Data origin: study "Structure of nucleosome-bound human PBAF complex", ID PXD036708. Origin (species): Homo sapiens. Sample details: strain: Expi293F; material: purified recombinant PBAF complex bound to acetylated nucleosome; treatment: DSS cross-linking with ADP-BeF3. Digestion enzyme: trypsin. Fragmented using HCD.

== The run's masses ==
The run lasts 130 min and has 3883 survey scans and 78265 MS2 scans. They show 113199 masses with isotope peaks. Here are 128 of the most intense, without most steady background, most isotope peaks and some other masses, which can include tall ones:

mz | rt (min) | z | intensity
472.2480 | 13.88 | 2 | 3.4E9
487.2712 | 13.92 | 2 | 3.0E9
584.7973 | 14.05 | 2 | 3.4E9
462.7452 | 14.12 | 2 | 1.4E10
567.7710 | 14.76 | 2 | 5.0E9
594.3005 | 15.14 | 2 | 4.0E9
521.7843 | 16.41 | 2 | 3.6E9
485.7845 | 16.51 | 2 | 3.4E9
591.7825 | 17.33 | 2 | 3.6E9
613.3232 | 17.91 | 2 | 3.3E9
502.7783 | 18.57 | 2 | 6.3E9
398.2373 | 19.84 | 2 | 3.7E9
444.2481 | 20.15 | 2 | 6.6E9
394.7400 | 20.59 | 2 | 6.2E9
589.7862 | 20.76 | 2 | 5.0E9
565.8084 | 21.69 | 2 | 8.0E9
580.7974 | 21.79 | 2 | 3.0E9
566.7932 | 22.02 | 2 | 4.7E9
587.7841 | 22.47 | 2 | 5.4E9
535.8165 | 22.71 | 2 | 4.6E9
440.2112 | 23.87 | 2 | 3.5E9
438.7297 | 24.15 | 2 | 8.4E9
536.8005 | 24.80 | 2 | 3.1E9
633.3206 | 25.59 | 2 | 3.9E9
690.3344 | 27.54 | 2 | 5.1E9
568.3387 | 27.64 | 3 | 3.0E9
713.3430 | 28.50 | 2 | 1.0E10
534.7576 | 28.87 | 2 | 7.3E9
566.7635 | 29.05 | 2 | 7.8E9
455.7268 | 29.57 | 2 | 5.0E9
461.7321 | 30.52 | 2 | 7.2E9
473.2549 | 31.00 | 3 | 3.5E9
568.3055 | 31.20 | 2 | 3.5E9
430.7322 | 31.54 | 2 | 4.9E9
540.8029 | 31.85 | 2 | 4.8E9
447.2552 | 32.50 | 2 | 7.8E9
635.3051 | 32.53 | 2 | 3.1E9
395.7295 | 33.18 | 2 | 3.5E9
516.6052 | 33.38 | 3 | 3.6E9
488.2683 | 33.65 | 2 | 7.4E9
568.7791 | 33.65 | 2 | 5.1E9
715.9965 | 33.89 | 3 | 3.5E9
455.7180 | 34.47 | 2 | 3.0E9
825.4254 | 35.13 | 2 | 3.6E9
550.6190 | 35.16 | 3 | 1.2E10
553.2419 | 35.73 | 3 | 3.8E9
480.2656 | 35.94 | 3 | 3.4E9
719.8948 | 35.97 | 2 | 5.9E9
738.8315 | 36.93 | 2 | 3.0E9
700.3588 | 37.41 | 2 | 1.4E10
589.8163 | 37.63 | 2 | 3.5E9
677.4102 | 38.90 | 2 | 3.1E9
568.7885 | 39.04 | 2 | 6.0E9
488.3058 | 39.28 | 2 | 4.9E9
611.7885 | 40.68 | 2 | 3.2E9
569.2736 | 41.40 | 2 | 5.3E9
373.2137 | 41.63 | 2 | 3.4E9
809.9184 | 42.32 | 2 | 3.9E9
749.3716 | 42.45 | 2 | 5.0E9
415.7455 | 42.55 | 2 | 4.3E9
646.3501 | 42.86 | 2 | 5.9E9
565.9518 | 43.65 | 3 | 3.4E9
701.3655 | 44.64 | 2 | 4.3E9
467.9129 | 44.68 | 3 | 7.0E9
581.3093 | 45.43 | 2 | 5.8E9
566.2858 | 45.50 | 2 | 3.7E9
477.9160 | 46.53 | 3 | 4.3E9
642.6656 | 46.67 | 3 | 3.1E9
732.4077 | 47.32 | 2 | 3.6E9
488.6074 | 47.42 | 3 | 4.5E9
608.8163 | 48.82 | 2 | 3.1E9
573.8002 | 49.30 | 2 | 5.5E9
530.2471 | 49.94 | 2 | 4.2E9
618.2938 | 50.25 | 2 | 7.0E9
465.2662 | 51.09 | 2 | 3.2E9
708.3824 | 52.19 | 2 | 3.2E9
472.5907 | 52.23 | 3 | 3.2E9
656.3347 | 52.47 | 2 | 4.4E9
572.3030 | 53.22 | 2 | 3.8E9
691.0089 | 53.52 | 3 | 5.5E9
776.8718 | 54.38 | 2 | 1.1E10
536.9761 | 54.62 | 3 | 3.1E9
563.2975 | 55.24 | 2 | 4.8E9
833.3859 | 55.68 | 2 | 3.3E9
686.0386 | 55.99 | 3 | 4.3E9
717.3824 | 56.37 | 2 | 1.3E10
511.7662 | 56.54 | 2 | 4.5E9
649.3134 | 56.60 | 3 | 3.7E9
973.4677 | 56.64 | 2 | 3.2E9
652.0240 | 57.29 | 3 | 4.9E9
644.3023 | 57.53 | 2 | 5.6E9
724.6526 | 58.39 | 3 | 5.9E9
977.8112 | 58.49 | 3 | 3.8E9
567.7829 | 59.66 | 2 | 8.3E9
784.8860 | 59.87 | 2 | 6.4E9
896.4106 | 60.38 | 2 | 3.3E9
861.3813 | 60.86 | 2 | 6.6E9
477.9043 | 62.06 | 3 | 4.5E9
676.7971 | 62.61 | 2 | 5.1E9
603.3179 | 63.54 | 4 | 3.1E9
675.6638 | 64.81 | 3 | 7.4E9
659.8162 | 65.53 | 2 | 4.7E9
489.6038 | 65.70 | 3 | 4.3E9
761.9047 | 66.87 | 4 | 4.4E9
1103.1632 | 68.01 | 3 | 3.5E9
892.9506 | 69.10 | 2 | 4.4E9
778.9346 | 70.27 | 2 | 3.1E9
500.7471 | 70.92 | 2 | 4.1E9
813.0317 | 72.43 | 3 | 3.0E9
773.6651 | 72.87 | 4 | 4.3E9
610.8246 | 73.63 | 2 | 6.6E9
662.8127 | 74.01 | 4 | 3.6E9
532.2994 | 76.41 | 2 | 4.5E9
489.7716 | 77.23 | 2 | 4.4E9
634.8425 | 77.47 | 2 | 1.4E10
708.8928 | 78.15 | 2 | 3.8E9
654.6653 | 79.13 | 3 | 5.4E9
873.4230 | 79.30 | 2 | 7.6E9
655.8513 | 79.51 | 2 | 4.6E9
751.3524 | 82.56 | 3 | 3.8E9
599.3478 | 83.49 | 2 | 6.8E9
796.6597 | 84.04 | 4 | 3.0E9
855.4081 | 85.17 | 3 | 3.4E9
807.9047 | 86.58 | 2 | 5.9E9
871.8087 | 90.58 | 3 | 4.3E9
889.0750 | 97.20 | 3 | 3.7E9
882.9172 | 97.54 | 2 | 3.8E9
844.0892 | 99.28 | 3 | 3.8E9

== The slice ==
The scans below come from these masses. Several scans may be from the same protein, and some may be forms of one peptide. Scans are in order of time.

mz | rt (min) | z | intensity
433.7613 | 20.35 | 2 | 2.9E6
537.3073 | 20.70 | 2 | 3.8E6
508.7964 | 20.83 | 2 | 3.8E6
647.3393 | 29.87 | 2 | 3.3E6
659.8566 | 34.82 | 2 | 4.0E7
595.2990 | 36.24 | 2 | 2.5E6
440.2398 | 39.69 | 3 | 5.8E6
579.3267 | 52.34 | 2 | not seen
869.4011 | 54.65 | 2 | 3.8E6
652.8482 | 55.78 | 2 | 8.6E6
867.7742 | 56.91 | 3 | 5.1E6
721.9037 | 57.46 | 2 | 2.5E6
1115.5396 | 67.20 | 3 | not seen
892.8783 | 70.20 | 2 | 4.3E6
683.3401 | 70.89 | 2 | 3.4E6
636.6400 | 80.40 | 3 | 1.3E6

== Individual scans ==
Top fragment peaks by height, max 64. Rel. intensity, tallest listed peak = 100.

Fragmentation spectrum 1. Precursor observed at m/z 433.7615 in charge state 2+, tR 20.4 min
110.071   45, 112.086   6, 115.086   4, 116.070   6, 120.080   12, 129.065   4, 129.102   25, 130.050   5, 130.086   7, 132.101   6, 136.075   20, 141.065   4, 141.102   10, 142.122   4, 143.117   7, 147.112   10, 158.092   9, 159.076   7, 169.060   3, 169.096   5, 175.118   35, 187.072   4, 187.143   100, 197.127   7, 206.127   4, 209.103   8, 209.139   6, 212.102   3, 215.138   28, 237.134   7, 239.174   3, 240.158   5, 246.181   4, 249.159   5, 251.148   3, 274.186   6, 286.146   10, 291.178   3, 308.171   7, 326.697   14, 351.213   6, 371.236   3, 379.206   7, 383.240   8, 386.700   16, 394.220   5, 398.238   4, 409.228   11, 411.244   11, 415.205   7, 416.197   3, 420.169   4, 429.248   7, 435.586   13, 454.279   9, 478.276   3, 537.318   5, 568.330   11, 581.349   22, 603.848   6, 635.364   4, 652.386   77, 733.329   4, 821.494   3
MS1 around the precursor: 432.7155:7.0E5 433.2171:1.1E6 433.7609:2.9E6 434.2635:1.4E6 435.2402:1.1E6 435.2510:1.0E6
Proposed peptide: TLAGLHVR [0.99]
Source protein: E3 ubiquitin-protein ligase UBR1 (UBR1, Q8IWV7)
What each peak is: 110.071 is imm(H), 112.086 is imm(R-17), 129.065 is internal AG, 158.092 is y1-17, 175.118 is y1, 187.143 is a2, 197.127 is b2-18, 209.139 is internal HV-28, 215.138 is b2, 237.134 is internal HV, 251.148 is internal LH, 274.186 is y2, 291.178 is y5^2, 308.171 is internal GLH, 326.697 is y6^2, 379.206 is internal AGLH, 383.240 is y7^2, 394.220 is y3-17, 411.244 is y3, 581.349 is y5, 635.364 is y6-17, 652.386 is y6

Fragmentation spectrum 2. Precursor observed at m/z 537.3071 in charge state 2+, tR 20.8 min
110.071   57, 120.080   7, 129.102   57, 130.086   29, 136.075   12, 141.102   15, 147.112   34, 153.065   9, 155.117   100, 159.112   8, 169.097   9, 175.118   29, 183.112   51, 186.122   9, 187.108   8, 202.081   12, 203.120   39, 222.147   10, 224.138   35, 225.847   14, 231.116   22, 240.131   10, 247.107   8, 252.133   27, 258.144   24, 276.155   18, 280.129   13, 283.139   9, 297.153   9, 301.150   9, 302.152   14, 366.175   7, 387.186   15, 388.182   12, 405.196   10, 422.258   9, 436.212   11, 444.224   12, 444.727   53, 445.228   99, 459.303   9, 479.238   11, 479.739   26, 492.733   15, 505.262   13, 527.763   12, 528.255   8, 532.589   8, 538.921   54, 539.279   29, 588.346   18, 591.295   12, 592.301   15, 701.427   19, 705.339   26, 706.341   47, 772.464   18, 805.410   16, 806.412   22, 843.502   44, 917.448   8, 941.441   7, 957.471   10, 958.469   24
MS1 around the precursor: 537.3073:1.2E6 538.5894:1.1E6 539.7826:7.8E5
Proposed peptide: VMAAIEK(+57.02)VR [0.70] or another sequence or form [0.30]
Source protein: B-cell CLL/lymphoma 7 protein family member A (BCL7A, Q4VC05) (or a close relative), if the peptide is right
What each peak is: 175.118 is y1, 203.120 is a2, 231.116 is b2, 302.152 is b3, 422.258 is y7^2, 459.303 is y3, 588.346 is y4, 701.427 is y5, 772.464 is y6, 843.502 is y7

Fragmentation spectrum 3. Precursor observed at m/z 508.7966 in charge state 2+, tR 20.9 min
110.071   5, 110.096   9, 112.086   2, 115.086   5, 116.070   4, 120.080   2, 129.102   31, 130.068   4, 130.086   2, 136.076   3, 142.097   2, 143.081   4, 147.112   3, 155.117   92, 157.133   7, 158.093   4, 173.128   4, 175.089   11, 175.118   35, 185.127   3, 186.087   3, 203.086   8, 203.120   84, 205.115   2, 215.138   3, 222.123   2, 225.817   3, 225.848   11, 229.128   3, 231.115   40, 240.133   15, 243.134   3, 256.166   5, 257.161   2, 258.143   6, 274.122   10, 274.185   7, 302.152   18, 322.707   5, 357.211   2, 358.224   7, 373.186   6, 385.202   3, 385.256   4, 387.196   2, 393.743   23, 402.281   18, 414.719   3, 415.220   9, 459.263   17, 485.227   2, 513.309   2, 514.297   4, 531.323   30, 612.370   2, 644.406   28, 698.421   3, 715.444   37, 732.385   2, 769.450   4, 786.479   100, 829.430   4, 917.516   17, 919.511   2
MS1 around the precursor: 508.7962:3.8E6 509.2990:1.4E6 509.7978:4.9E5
Proposed peptide: VMAAIEKVR [0.99]
Source protein: B-cell CLL/lymphoma 7 protein family member A (BCL7A, Q4VC05) (or a close relative)
What each peak is: 112.086 is imm(R-17), 115.086 is internal AA-28, 143.081 is internal AA, 157.133 is internal AI-28, 158.093 is y1-17, 175.089 is internal MA-28, 175.118 is y1, 185.127 is internal AI, 203.086 is internal MA, 203.120 is a2, 215.138 is internal IE-28, 231.115 is b2, 240.133 is internal EK-18, 243.134 is internal IE, 256.166 is internal AAI, 257.161 is y2-17, 258.143 is internal EK, 274.122 is internal MAA, 274.185 is y2, 302.152 is b3, 322.707 is y5^2, 357.211 is internal EKV, 358.224 is y6^2, 373.186 is b4, 385.256 is y3-17, 393.743 is y7^2, 402.281 is y3, 459.263 is y8^2, 513.309 is y4-18, 514.297 is y4-17, 531.323 is y4, 644.406 is y5, 698.421 is y6-17, 715.444 is y6, 769.450 is y7-17, 786.479 is y7, 917.516 is y8

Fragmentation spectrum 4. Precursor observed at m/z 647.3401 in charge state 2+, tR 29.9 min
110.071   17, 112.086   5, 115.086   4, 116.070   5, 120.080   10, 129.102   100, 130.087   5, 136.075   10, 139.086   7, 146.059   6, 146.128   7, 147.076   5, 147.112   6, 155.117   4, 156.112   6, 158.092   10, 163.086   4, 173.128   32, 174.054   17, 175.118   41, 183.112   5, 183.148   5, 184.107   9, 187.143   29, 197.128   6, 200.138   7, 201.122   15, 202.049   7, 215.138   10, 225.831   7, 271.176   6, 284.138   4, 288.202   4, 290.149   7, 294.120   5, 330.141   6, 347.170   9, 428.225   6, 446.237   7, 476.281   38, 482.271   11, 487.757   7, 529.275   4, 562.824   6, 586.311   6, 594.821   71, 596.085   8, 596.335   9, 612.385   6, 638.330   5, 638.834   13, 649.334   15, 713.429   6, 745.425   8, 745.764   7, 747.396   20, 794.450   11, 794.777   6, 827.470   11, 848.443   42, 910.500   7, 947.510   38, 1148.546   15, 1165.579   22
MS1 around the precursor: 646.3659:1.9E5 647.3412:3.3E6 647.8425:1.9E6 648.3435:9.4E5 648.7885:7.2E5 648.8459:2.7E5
Proposed peptide: KW(+31.99)VTVGDTSLR [0.90]
Source protein: B-cell CLL/lymphoma 7 protein family member A (BCL7A, Q4VC05) (or a close relative)
What each peak is: 112.086 is imm(R-17), 158.092 is y1-17, 175.118 is y1, 271.176 is y2-17, 288.202 is y2, 330.141 is b2-17, 347.170 is b2, 428.225 is b3-18, 446.237 is b3, 476.281 is y4, 529.275 is b4-18, 638.330 is precursor-18^2, 747.396 is y7, 848.443 is y8, 947.510 is y9, 1148.546 is y10-17, 1165.579 is y10

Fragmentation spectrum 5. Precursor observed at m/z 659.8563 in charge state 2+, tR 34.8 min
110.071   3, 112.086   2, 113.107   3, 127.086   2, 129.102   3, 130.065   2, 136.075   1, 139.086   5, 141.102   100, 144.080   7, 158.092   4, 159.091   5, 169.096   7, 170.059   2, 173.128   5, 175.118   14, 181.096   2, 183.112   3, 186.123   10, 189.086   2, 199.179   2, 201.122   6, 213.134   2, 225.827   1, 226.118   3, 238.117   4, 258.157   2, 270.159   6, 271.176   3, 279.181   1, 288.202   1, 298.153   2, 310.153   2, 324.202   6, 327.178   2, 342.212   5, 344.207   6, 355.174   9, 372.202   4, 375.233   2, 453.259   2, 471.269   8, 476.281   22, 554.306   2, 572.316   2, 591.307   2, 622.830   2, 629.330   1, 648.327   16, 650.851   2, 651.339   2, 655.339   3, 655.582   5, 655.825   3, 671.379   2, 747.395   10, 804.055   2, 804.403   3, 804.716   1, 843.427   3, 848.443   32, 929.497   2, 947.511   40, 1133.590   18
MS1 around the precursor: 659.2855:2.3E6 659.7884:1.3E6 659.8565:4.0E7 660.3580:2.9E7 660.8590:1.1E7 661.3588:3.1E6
Compared with scan 4, this peptide measures about 25.03 Da heavier. The peaks in common include scan 4's y1, y2, y4, y7, y8 and y9. Shifted by that mass: scan 4's b2 to 372.202, b3 to 471.269.
Proposed peptide: (+57.02)-KWVTVGDTSLR [0.60] or K(+57.02)WVTVGDTSLR [0.30]
The site of the modification is ambiguous.
Source protein: B-cell CLL/lymphoma 7 protein family member A (BCL7A, Q4VC05) (or a close relative)
What each peak is under the best match: 112.086 is imm(R-17), 158.092 is y1-17, 159.091 is imm(W), 173.128 is internal VT-28, 175.118 is y1, 183.112 is internal VT-18, 186.123 is b1, 189.086 is internal TS, 201.122 is internal VT, 271.176 is y2-17, 288.202 is y2, 344.207 is a2, 355.174 is b2-17, 372.202 is b2, 375.233 is y3, 453.259 is b3-18, 471.269 is b3, 476.281 is y4, 554.306 is b4-18, 572.316 is b4, 591.307 is y5, 648.327 is y6, 650.851 is precursor-18^2, 651.339 is precursor-17^2, 671.379 is b5, 747.395 is y7, 843.427 is b7, 848.443 is y8, 929.497 is y9-18, 947.511 is y9, 1133.590 is y10

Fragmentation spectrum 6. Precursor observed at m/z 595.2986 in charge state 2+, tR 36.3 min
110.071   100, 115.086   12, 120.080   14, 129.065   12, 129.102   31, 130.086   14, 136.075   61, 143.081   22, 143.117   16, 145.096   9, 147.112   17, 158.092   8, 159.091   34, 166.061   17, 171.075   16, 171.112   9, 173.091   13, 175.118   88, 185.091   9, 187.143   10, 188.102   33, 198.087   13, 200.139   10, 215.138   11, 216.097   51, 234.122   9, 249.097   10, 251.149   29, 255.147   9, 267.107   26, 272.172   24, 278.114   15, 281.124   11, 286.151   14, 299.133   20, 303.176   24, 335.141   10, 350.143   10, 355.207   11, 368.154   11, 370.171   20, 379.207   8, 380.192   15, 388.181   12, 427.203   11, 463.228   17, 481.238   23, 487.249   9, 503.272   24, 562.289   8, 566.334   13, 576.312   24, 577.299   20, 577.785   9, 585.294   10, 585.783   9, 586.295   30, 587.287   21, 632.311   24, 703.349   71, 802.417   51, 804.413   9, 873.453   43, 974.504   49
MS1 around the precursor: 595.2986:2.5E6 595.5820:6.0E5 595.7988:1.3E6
Proposed peptide: NTTAVAEAWAR [0.99]
Source protein: Tubulin alpha-1C chain (TUBA1C, Q9BQE3)
What each peak is: 143.117 is internal AV-28, 145.096 is internal TA-28, 158.092 is y1-17, 159.091 is imm(W), 171.112 is internal AV, 173.091 is internal TA, 175.118 is y1, 188.102 is a2, 198.087 is b2-18, 216.097 is b2, 299.133 is b3-18, 370.171 is b4-18, 388.181 is b4, 487.249 is b5, 503.272 is y4, 586.295 is precursor-18^2, 632.311 is y5, 703.349 is y6, 802.417 is y7, 873.453 is y8, 974.504 is y9

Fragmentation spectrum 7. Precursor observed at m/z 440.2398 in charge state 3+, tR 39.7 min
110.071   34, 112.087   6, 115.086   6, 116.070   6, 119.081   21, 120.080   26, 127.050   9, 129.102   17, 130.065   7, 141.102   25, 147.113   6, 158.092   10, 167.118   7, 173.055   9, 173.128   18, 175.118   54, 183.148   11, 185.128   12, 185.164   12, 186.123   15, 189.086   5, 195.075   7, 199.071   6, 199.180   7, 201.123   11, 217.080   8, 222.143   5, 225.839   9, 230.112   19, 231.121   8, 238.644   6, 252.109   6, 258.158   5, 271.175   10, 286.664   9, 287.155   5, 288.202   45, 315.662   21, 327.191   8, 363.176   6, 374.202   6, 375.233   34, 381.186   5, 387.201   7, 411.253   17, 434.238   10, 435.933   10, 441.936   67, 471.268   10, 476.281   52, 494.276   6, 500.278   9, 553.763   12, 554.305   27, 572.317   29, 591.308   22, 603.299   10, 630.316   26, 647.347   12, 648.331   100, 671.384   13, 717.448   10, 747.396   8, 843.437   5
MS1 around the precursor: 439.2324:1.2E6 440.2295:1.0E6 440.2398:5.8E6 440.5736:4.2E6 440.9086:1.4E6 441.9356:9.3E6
Compared with scan 4, this peptide measures about 25.03 Da heavier. Recurring here: scan 4's y1, y2, y4 and y7. Shifted by that mass: that scan's b3 to 471.268.
Proposed peptide: (+57.02)-KWVTVGDTSLR [0.70] or K(+57.02)WVTVGDTSLR [0.15]
The site of the modification is ambiguous.
Source protein: B-cell CLL/lymphoma 7 protein family member A (BCL7A, Q4VC05) (or a close relative)
What each peak is under the best match: 112.087 is imm(R-17), 158.092 is y1-17, 173.055 is internal GD, 173.128 is internal VT-28, 175.118 is y1, 186.123 is b1, 189.086 is internal TS, 199.071 is internal DT-18, 201.123 is internal VT, 217.080 is internal DT, 238.644 is y4^2, 271.175 is y2-17, 286.664 is b4^2, 287.155 is y5-18^2, 288.202 is y2, 315.662 is y6-18^2, 327.191 is b5-18^2, 374.202 is y7^2, 375.233 is y3, 387.201 is internal WVT, 434.238 is precursor-18^3, 471.268 is b3, 476.281 is y4, 554.305 is b4-18, 572.317 is b4, 591.308 is y5, 630.316 is y6-18, 648.331 is y6, 671.384 is b5, 747.396 is y7, 843.437 is b7

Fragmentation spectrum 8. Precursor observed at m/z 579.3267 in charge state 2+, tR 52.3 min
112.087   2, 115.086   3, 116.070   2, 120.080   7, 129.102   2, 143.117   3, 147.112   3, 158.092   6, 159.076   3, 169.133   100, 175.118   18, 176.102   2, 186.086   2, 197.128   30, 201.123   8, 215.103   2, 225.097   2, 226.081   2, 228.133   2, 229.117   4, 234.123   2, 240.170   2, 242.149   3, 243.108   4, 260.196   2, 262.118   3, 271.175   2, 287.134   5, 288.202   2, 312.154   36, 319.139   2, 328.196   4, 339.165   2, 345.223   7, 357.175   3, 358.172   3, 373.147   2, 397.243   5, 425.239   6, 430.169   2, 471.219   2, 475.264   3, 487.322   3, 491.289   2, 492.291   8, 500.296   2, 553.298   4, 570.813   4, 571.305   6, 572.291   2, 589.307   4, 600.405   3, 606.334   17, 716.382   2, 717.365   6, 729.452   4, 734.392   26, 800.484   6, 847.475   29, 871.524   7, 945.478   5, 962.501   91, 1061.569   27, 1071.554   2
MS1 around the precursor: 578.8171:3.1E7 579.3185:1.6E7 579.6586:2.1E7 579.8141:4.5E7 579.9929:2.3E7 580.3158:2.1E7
Proposed peptide: TGQAAELGGLLK [0.90]
Source protein: 26S proteasome non-ATPase regulatory subunit 11 (PSMD11, O00231)
What each peak is: 129.102 is y1-18, 147.112 is y1, 159.076 is b2, 260.196 is y2, 287.134 is b3, 358.172 is b4, 487.322 is y5, 491.289 is y10-18^2, 500.296 is y10^2, 570.813 is precursor-17^2, 600.405 is y6, 729.452 is y7, 800.484 is y8, 871.524 is y9

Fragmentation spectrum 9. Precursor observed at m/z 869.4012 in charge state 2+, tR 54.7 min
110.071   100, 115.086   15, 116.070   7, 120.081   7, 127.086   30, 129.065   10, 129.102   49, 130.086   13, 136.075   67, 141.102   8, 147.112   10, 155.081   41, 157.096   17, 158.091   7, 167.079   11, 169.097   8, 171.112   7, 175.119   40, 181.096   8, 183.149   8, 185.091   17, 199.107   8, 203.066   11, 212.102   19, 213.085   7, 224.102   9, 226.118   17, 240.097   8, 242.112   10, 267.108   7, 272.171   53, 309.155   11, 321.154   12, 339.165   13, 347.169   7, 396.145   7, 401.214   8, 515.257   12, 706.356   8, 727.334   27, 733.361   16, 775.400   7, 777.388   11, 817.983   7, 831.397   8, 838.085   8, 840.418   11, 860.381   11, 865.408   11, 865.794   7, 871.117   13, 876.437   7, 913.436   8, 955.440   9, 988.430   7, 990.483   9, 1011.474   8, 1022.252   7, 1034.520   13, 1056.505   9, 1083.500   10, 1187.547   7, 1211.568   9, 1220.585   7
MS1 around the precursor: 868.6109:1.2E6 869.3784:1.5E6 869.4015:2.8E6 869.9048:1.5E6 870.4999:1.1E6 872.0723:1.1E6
Proposed peptide: YSYLQQDLPDNPER [0.99]
Source protein: Zinc finger protein RFP (TRIM27, P14373)
What each peak is: 136.075 is imm(Y), 158.091 is y1-17, 175.119 is y1, 401.214 is y3, 515.257 is y4, 727.334 is y6, 840.418 is y7, 955.440 is y8, 1011.474 is b8, 1083.500 is y9, 1211.568 is y10

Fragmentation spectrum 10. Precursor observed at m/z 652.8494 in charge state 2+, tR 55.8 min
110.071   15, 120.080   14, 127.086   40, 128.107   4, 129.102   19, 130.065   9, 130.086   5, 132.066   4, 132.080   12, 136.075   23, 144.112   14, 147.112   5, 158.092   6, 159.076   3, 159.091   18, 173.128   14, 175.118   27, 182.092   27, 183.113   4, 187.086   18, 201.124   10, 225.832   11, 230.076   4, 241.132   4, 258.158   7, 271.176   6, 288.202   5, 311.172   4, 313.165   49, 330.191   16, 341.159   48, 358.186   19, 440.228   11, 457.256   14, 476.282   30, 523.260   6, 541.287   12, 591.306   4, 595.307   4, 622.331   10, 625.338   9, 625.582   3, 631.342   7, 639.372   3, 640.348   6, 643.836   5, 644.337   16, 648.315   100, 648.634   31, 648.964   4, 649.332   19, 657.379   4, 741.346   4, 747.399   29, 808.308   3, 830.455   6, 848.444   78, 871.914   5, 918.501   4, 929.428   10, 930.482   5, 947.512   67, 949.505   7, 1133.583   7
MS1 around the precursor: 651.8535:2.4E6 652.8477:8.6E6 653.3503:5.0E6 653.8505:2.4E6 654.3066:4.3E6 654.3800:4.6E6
Relative to scan 4, the neutral mass is about 11.02 Da heavier. The peaks in common include scan 4's y1, y2, y4, y7, y8 and y9. Moved by the same mass: scan 4's b2 to 358.186, b3 to 457.256.
Proposed peptide: (+43.01)-KWVTVGDTSLR [0.50] or K(+43.01)WVTVGDTSLR [0.30] or another sequence or form [0.20]
The site of the modification is ambiguous.
Source protein: B-cell CLL/lymphoma 7 protein family member A (BCL7A, Q4VC05) (or a close relative), if the peptide is right
What each peak is under the best match: 144.112 is a1, 158.092 is y1-17, 159.091 is imm(W), 173.128 is internal VT-28, 175.118 is y1, 183.113 is internal VT-18, 201.124 is internal VT, 271.176 is y2-17, 288.202 is y2, 330.191 is a2, 341.159 is b2-17, 358.186 is b2, 440.228 is b3-17, 457.256 is b3, 476.282 is y4, 591.306 is y5, 640.348 is b5-17, 643.836 is precursor-18^2, 644.337 is precursor-17^2, 657.379 is b5, 747.399 is y7, 848.444 is y8, 947.512 is y9, 1133.583 is y10

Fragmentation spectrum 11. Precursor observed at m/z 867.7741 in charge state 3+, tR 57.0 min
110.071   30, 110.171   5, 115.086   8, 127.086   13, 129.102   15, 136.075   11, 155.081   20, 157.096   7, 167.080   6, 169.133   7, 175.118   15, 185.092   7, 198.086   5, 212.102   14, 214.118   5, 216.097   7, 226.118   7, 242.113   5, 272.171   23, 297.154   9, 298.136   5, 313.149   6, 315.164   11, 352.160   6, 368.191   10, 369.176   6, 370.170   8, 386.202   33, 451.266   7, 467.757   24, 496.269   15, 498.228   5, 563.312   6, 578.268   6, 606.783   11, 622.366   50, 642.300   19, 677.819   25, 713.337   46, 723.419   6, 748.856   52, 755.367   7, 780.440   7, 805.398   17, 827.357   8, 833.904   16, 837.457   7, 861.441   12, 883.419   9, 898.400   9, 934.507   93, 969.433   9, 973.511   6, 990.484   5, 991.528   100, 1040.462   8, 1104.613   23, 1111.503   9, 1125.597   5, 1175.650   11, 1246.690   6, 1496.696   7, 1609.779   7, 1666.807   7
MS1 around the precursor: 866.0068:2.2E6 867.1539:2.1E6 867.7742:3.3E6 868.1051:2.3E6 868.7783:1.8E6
Proposed peptide: unassigned

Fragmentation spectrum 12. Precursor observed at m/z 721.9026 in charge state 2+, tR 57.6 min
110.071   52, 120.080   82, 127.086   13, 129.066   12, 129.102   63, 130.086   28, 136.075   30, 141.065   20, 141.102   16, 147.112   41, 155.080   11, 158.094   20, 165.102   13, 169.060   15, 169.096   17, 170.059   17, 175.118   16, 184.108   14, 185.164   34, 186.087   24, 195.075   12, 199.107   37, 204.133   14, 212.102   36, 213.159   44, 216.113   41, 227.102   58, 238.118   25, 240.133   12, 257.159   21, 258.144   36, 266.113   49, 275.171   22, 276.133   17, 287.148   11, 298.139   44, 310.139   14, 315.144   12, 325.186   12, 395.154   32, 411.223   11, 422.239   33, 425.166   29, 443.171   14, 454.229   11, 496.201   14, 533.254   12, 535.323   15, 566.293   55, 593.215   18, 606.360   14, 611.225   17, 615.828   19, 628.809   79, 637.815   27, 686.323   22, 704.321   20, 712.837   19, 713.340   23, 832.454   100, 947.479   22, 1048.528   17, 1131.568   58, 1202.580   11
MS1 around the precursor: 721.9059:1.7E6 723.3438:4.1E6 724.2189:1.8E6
Proposed peptide: LVVPATQC(+57.02)GSLIGK [0.75] or another sequence or form [0.25]
Source protein: Poly(rC)-binding protein 1 (PCBP1, Q15365), if the peptide is right
What each peak is: 129.102 is y1-18, 130.086 is y1-17, 147.112 is y1, 185.164 is a2, 204.133 is y2, 213.159 is b2, 566.293 is y11^2, 615.828 is y12^2

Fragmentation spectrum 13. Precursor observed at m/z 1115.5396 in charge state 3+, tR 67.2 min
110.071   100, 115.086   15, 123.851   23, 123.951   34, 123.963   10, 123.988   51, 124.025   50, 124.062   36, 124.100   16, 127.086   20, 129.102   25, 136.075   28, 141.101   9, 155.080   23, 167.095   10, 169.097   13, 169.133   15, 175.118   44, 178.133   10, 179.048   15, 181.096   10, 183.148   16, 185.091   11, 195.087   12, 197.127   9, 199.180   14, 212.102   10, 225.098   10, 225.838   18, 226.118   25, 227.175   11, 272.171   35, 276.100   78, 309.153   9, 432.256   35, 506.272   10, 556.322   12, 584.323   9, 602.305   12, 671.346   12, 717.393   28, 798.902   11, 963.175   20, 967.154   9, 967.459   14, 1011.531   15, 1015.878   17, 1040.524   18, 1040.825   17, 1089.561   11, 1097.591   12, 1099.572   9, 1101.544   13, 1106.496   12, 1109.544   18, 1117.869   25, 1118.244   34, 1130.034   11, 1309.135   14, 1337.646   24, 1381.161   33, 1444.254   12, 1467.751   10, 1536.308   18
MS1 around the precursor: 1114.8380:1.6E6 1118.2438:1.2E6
Proposed peptide: ILYGHSGPVYGASFSPDRNYLLSSSEDGTVR [0.60] or another sequence or form [0.40]
Source protein: Transcription initiation factor TFIID subunit 5 (TAF5, Q15542), if the peptide is right
What each peak is: 110.071 is imm(H), 136.075 is imm(Y), 175.118 is y1, 199.180 is a2, 227.175 is b2, 432.256 is y4, 556.322 is a5, 584.323 is b5, 671.346 is b6, 798.902 is y14^2, 1109.544 is precursor-18^3, 1309.135 is y24^2, 1337.646 is y25^2, 1381.161 is y26^2

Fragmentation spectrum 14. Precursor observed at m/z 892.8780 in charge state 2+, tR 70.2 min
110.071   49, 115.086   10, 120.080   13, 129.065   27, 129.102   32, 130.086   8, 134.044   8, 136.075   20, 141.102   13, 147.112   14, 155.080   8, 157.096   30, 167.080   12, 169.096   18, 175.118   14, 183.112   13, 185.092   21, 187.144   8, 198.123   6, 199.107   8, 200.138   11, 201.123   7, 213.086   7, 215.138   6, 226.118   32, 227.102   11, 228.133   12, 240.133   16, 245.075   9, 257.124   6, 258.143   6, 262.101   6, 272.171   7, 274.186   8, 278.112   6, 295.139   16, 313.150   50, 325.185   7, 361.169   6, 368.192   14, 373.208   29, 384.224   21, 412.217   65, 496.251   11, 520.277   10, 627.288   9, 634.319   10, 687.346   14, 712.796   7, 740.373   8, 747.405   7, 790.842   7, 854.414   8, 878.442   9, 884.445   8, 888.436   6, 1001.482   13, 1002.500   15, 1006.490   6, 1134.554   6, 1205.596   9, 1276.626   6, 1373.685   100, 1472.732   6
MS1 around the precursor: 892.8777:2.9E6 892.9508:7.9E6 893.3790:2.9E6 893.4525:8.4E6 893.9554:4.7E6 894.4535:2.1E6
Proposed peptide: EDMAALEKDYEEVGAD [0.30] or another sequence or form [0.70]
Source protein: Tubulin alpha-1C chain (TUBA1C, Q9BQE3), if the peptide is right
What each peak is: 134.044 is y1, 136.075 is imm(Y), 245.075 is b2, 262.101 is y3, 361.169 is y4, 712.796 is b12^2, 790.842 is b14^2

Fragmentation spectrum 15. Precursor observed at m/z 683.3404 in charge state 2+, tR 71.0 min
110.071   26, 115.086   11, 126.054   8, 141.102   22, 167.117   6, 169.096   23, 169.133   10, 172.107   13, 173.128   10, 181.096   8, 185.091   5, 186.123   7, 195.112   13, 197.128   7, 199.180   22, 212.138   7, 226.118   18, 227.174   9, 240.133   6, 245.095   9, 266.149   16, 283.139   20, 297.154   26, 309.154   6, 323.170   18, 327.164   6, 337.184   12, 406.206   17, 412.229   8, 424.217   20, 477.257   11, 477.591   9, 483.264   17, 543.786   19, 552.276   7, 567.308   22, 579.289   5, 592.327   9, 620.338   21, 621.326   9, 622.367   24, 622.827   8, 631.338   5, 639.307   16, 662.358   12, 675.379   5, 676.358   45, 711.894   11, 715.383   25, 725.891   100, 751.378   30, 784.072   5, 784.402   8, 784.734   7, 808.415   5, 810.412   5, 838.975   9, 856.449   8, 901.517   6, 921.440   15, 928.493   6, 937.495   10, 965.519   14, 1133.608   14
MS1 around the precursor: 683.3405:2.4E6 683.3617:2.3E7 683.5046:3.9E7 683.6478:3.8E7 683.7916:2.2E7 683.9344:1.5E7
Proposed peptide: QPTPQPPVDC(+57.02)VK [0.30] or another sequence or form [0.70]
Source protein: Loricrin (LORICRIN, P23490), if the peptide is right
What each peak is: 226.118 is b2, 309.154 is b3-18, 327.164 is b3, 406.206 is y3, 424.217 is b4, 552.276 is b5

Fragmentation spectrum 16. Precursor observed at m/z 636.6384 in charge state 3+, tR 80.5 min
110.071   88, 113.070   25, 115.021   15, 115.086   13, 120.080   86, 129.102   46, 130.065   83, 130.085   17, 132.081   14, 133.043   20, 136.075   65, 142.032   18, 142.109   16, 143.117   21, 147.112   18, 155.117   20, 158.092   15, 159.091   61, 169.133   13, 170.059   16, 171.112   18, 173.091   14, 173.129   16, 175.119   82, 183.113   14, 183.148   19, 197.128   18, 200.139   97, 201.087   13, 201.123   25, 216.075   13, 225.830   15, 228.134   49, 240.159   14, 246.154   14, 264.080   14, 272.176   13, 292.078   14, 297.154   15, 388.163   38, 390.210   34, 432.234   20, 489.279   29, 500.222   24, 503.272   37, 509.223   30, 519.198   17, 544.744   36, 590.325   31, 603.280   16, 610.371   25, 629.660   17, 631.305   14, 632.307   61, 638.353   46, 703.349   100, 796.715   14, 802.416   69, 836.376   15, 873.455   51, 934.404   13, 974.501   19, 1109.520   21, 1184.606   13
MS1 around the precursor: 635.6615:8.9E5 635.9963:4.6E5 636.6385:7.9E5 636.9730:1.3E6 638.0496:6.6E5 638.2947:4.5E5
Against scan 6, the neutral mass is about 718.31 Da heavier. Shared peaks include scan 6's y1, y4, y5, y6, y7, y8 and y9. Moved by the same mass: that scan's b2 to 934.404 (b8 here).
Proposed peptide: (+57.02)-AVC(+57.02)MLSNTTAVAEAWAR [0.70] or another sequence or form [0.30]
Source protein: Tubulin alpha-1C chain (TUBA1C, Q9BQE3), if the peptide is right
What each peak is: 133.043 is imm(C(cam)), 158.092 is y1-17, 159.091 is imm(W), 175.119 is y1, 200.139 is a2, 228.134 is b2, 246.154 is y2, 388.163 is b3, 432.234 is y3, 503.272 is y4, 519.198 is b4, 632.307 is y5, 703.349 is y6, 802.416 is y7, 873.455 is y8, 934.404 is b8, 974.501 is y9

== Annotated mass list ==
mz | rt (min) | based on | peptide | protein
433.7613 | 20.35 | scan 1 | TLAGLHVR | UBR1
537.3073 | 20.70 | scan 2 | VMAAIEK(+57.02)VR (uncertain) | BCL7A (or a close relative), if the peptide is right
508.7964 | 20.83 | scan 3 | VMAAIEKVR | BCL7A (or a close relative)
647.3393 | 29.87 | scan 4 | KW(+31.99)VTVGDTSLR | BCL7A (or a close relative)
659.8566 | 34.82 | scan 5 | (+57.02)-KWVTVGDTSLR (site uncertain) | BCL7A (or a close relative)
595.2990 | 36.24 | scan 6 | NTTAVAEAWAR | TUBA1C
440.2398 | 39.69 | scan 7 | (+57.02)-KWVTVGDTSLR (site uncertain) | BCL7A (or a close relative)
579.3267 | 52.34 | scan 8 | TGQAAELGGLLK | PSMD11
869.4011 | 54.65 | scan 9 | YSYLQQDLPDNPER | TRIM27
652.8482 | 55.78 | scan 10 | (+43.01)-KWVTVGDTSLR (uncertain) | BCL7A (or a close relative), if the peptide is right
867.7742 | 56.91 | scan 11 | unlabelled | -
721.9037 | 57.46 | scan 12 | LVVPATQC(+57.02)GSLIGK (uncertain) | PCBP1, if the peptide is right
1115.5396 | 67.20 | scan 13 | ILYGHSGPVYGASFSPDRNYLLSSSEDGTVR (uncertain) | TAF5, if the peptide is right
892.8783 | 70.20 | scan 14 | EDMAALEKDYEEVGAD (only a guess) | TUBA1C, if the peptide is right
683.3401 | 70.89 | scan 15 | QPTPQPPVDC(+57.02)VK (only a guess) | LORICRIN, if the peptide is right
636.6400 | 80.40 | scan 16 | (+57.02)-AVC(+57.02)MLSNTTAVAEAWAR (uncertain) | TUBA1C, if the peptide is right

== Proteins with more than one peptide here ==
- Scans 3, 4, 5 and 7: 2 peptides of B-cell CLL/lymphoma 7 protein family member A (BCL7A, Q4VC05). These scans cover residues 21-29 and 34-44 of its 210 residues. Each could also come from a close relative. Scans 2 and 10 may belong here too.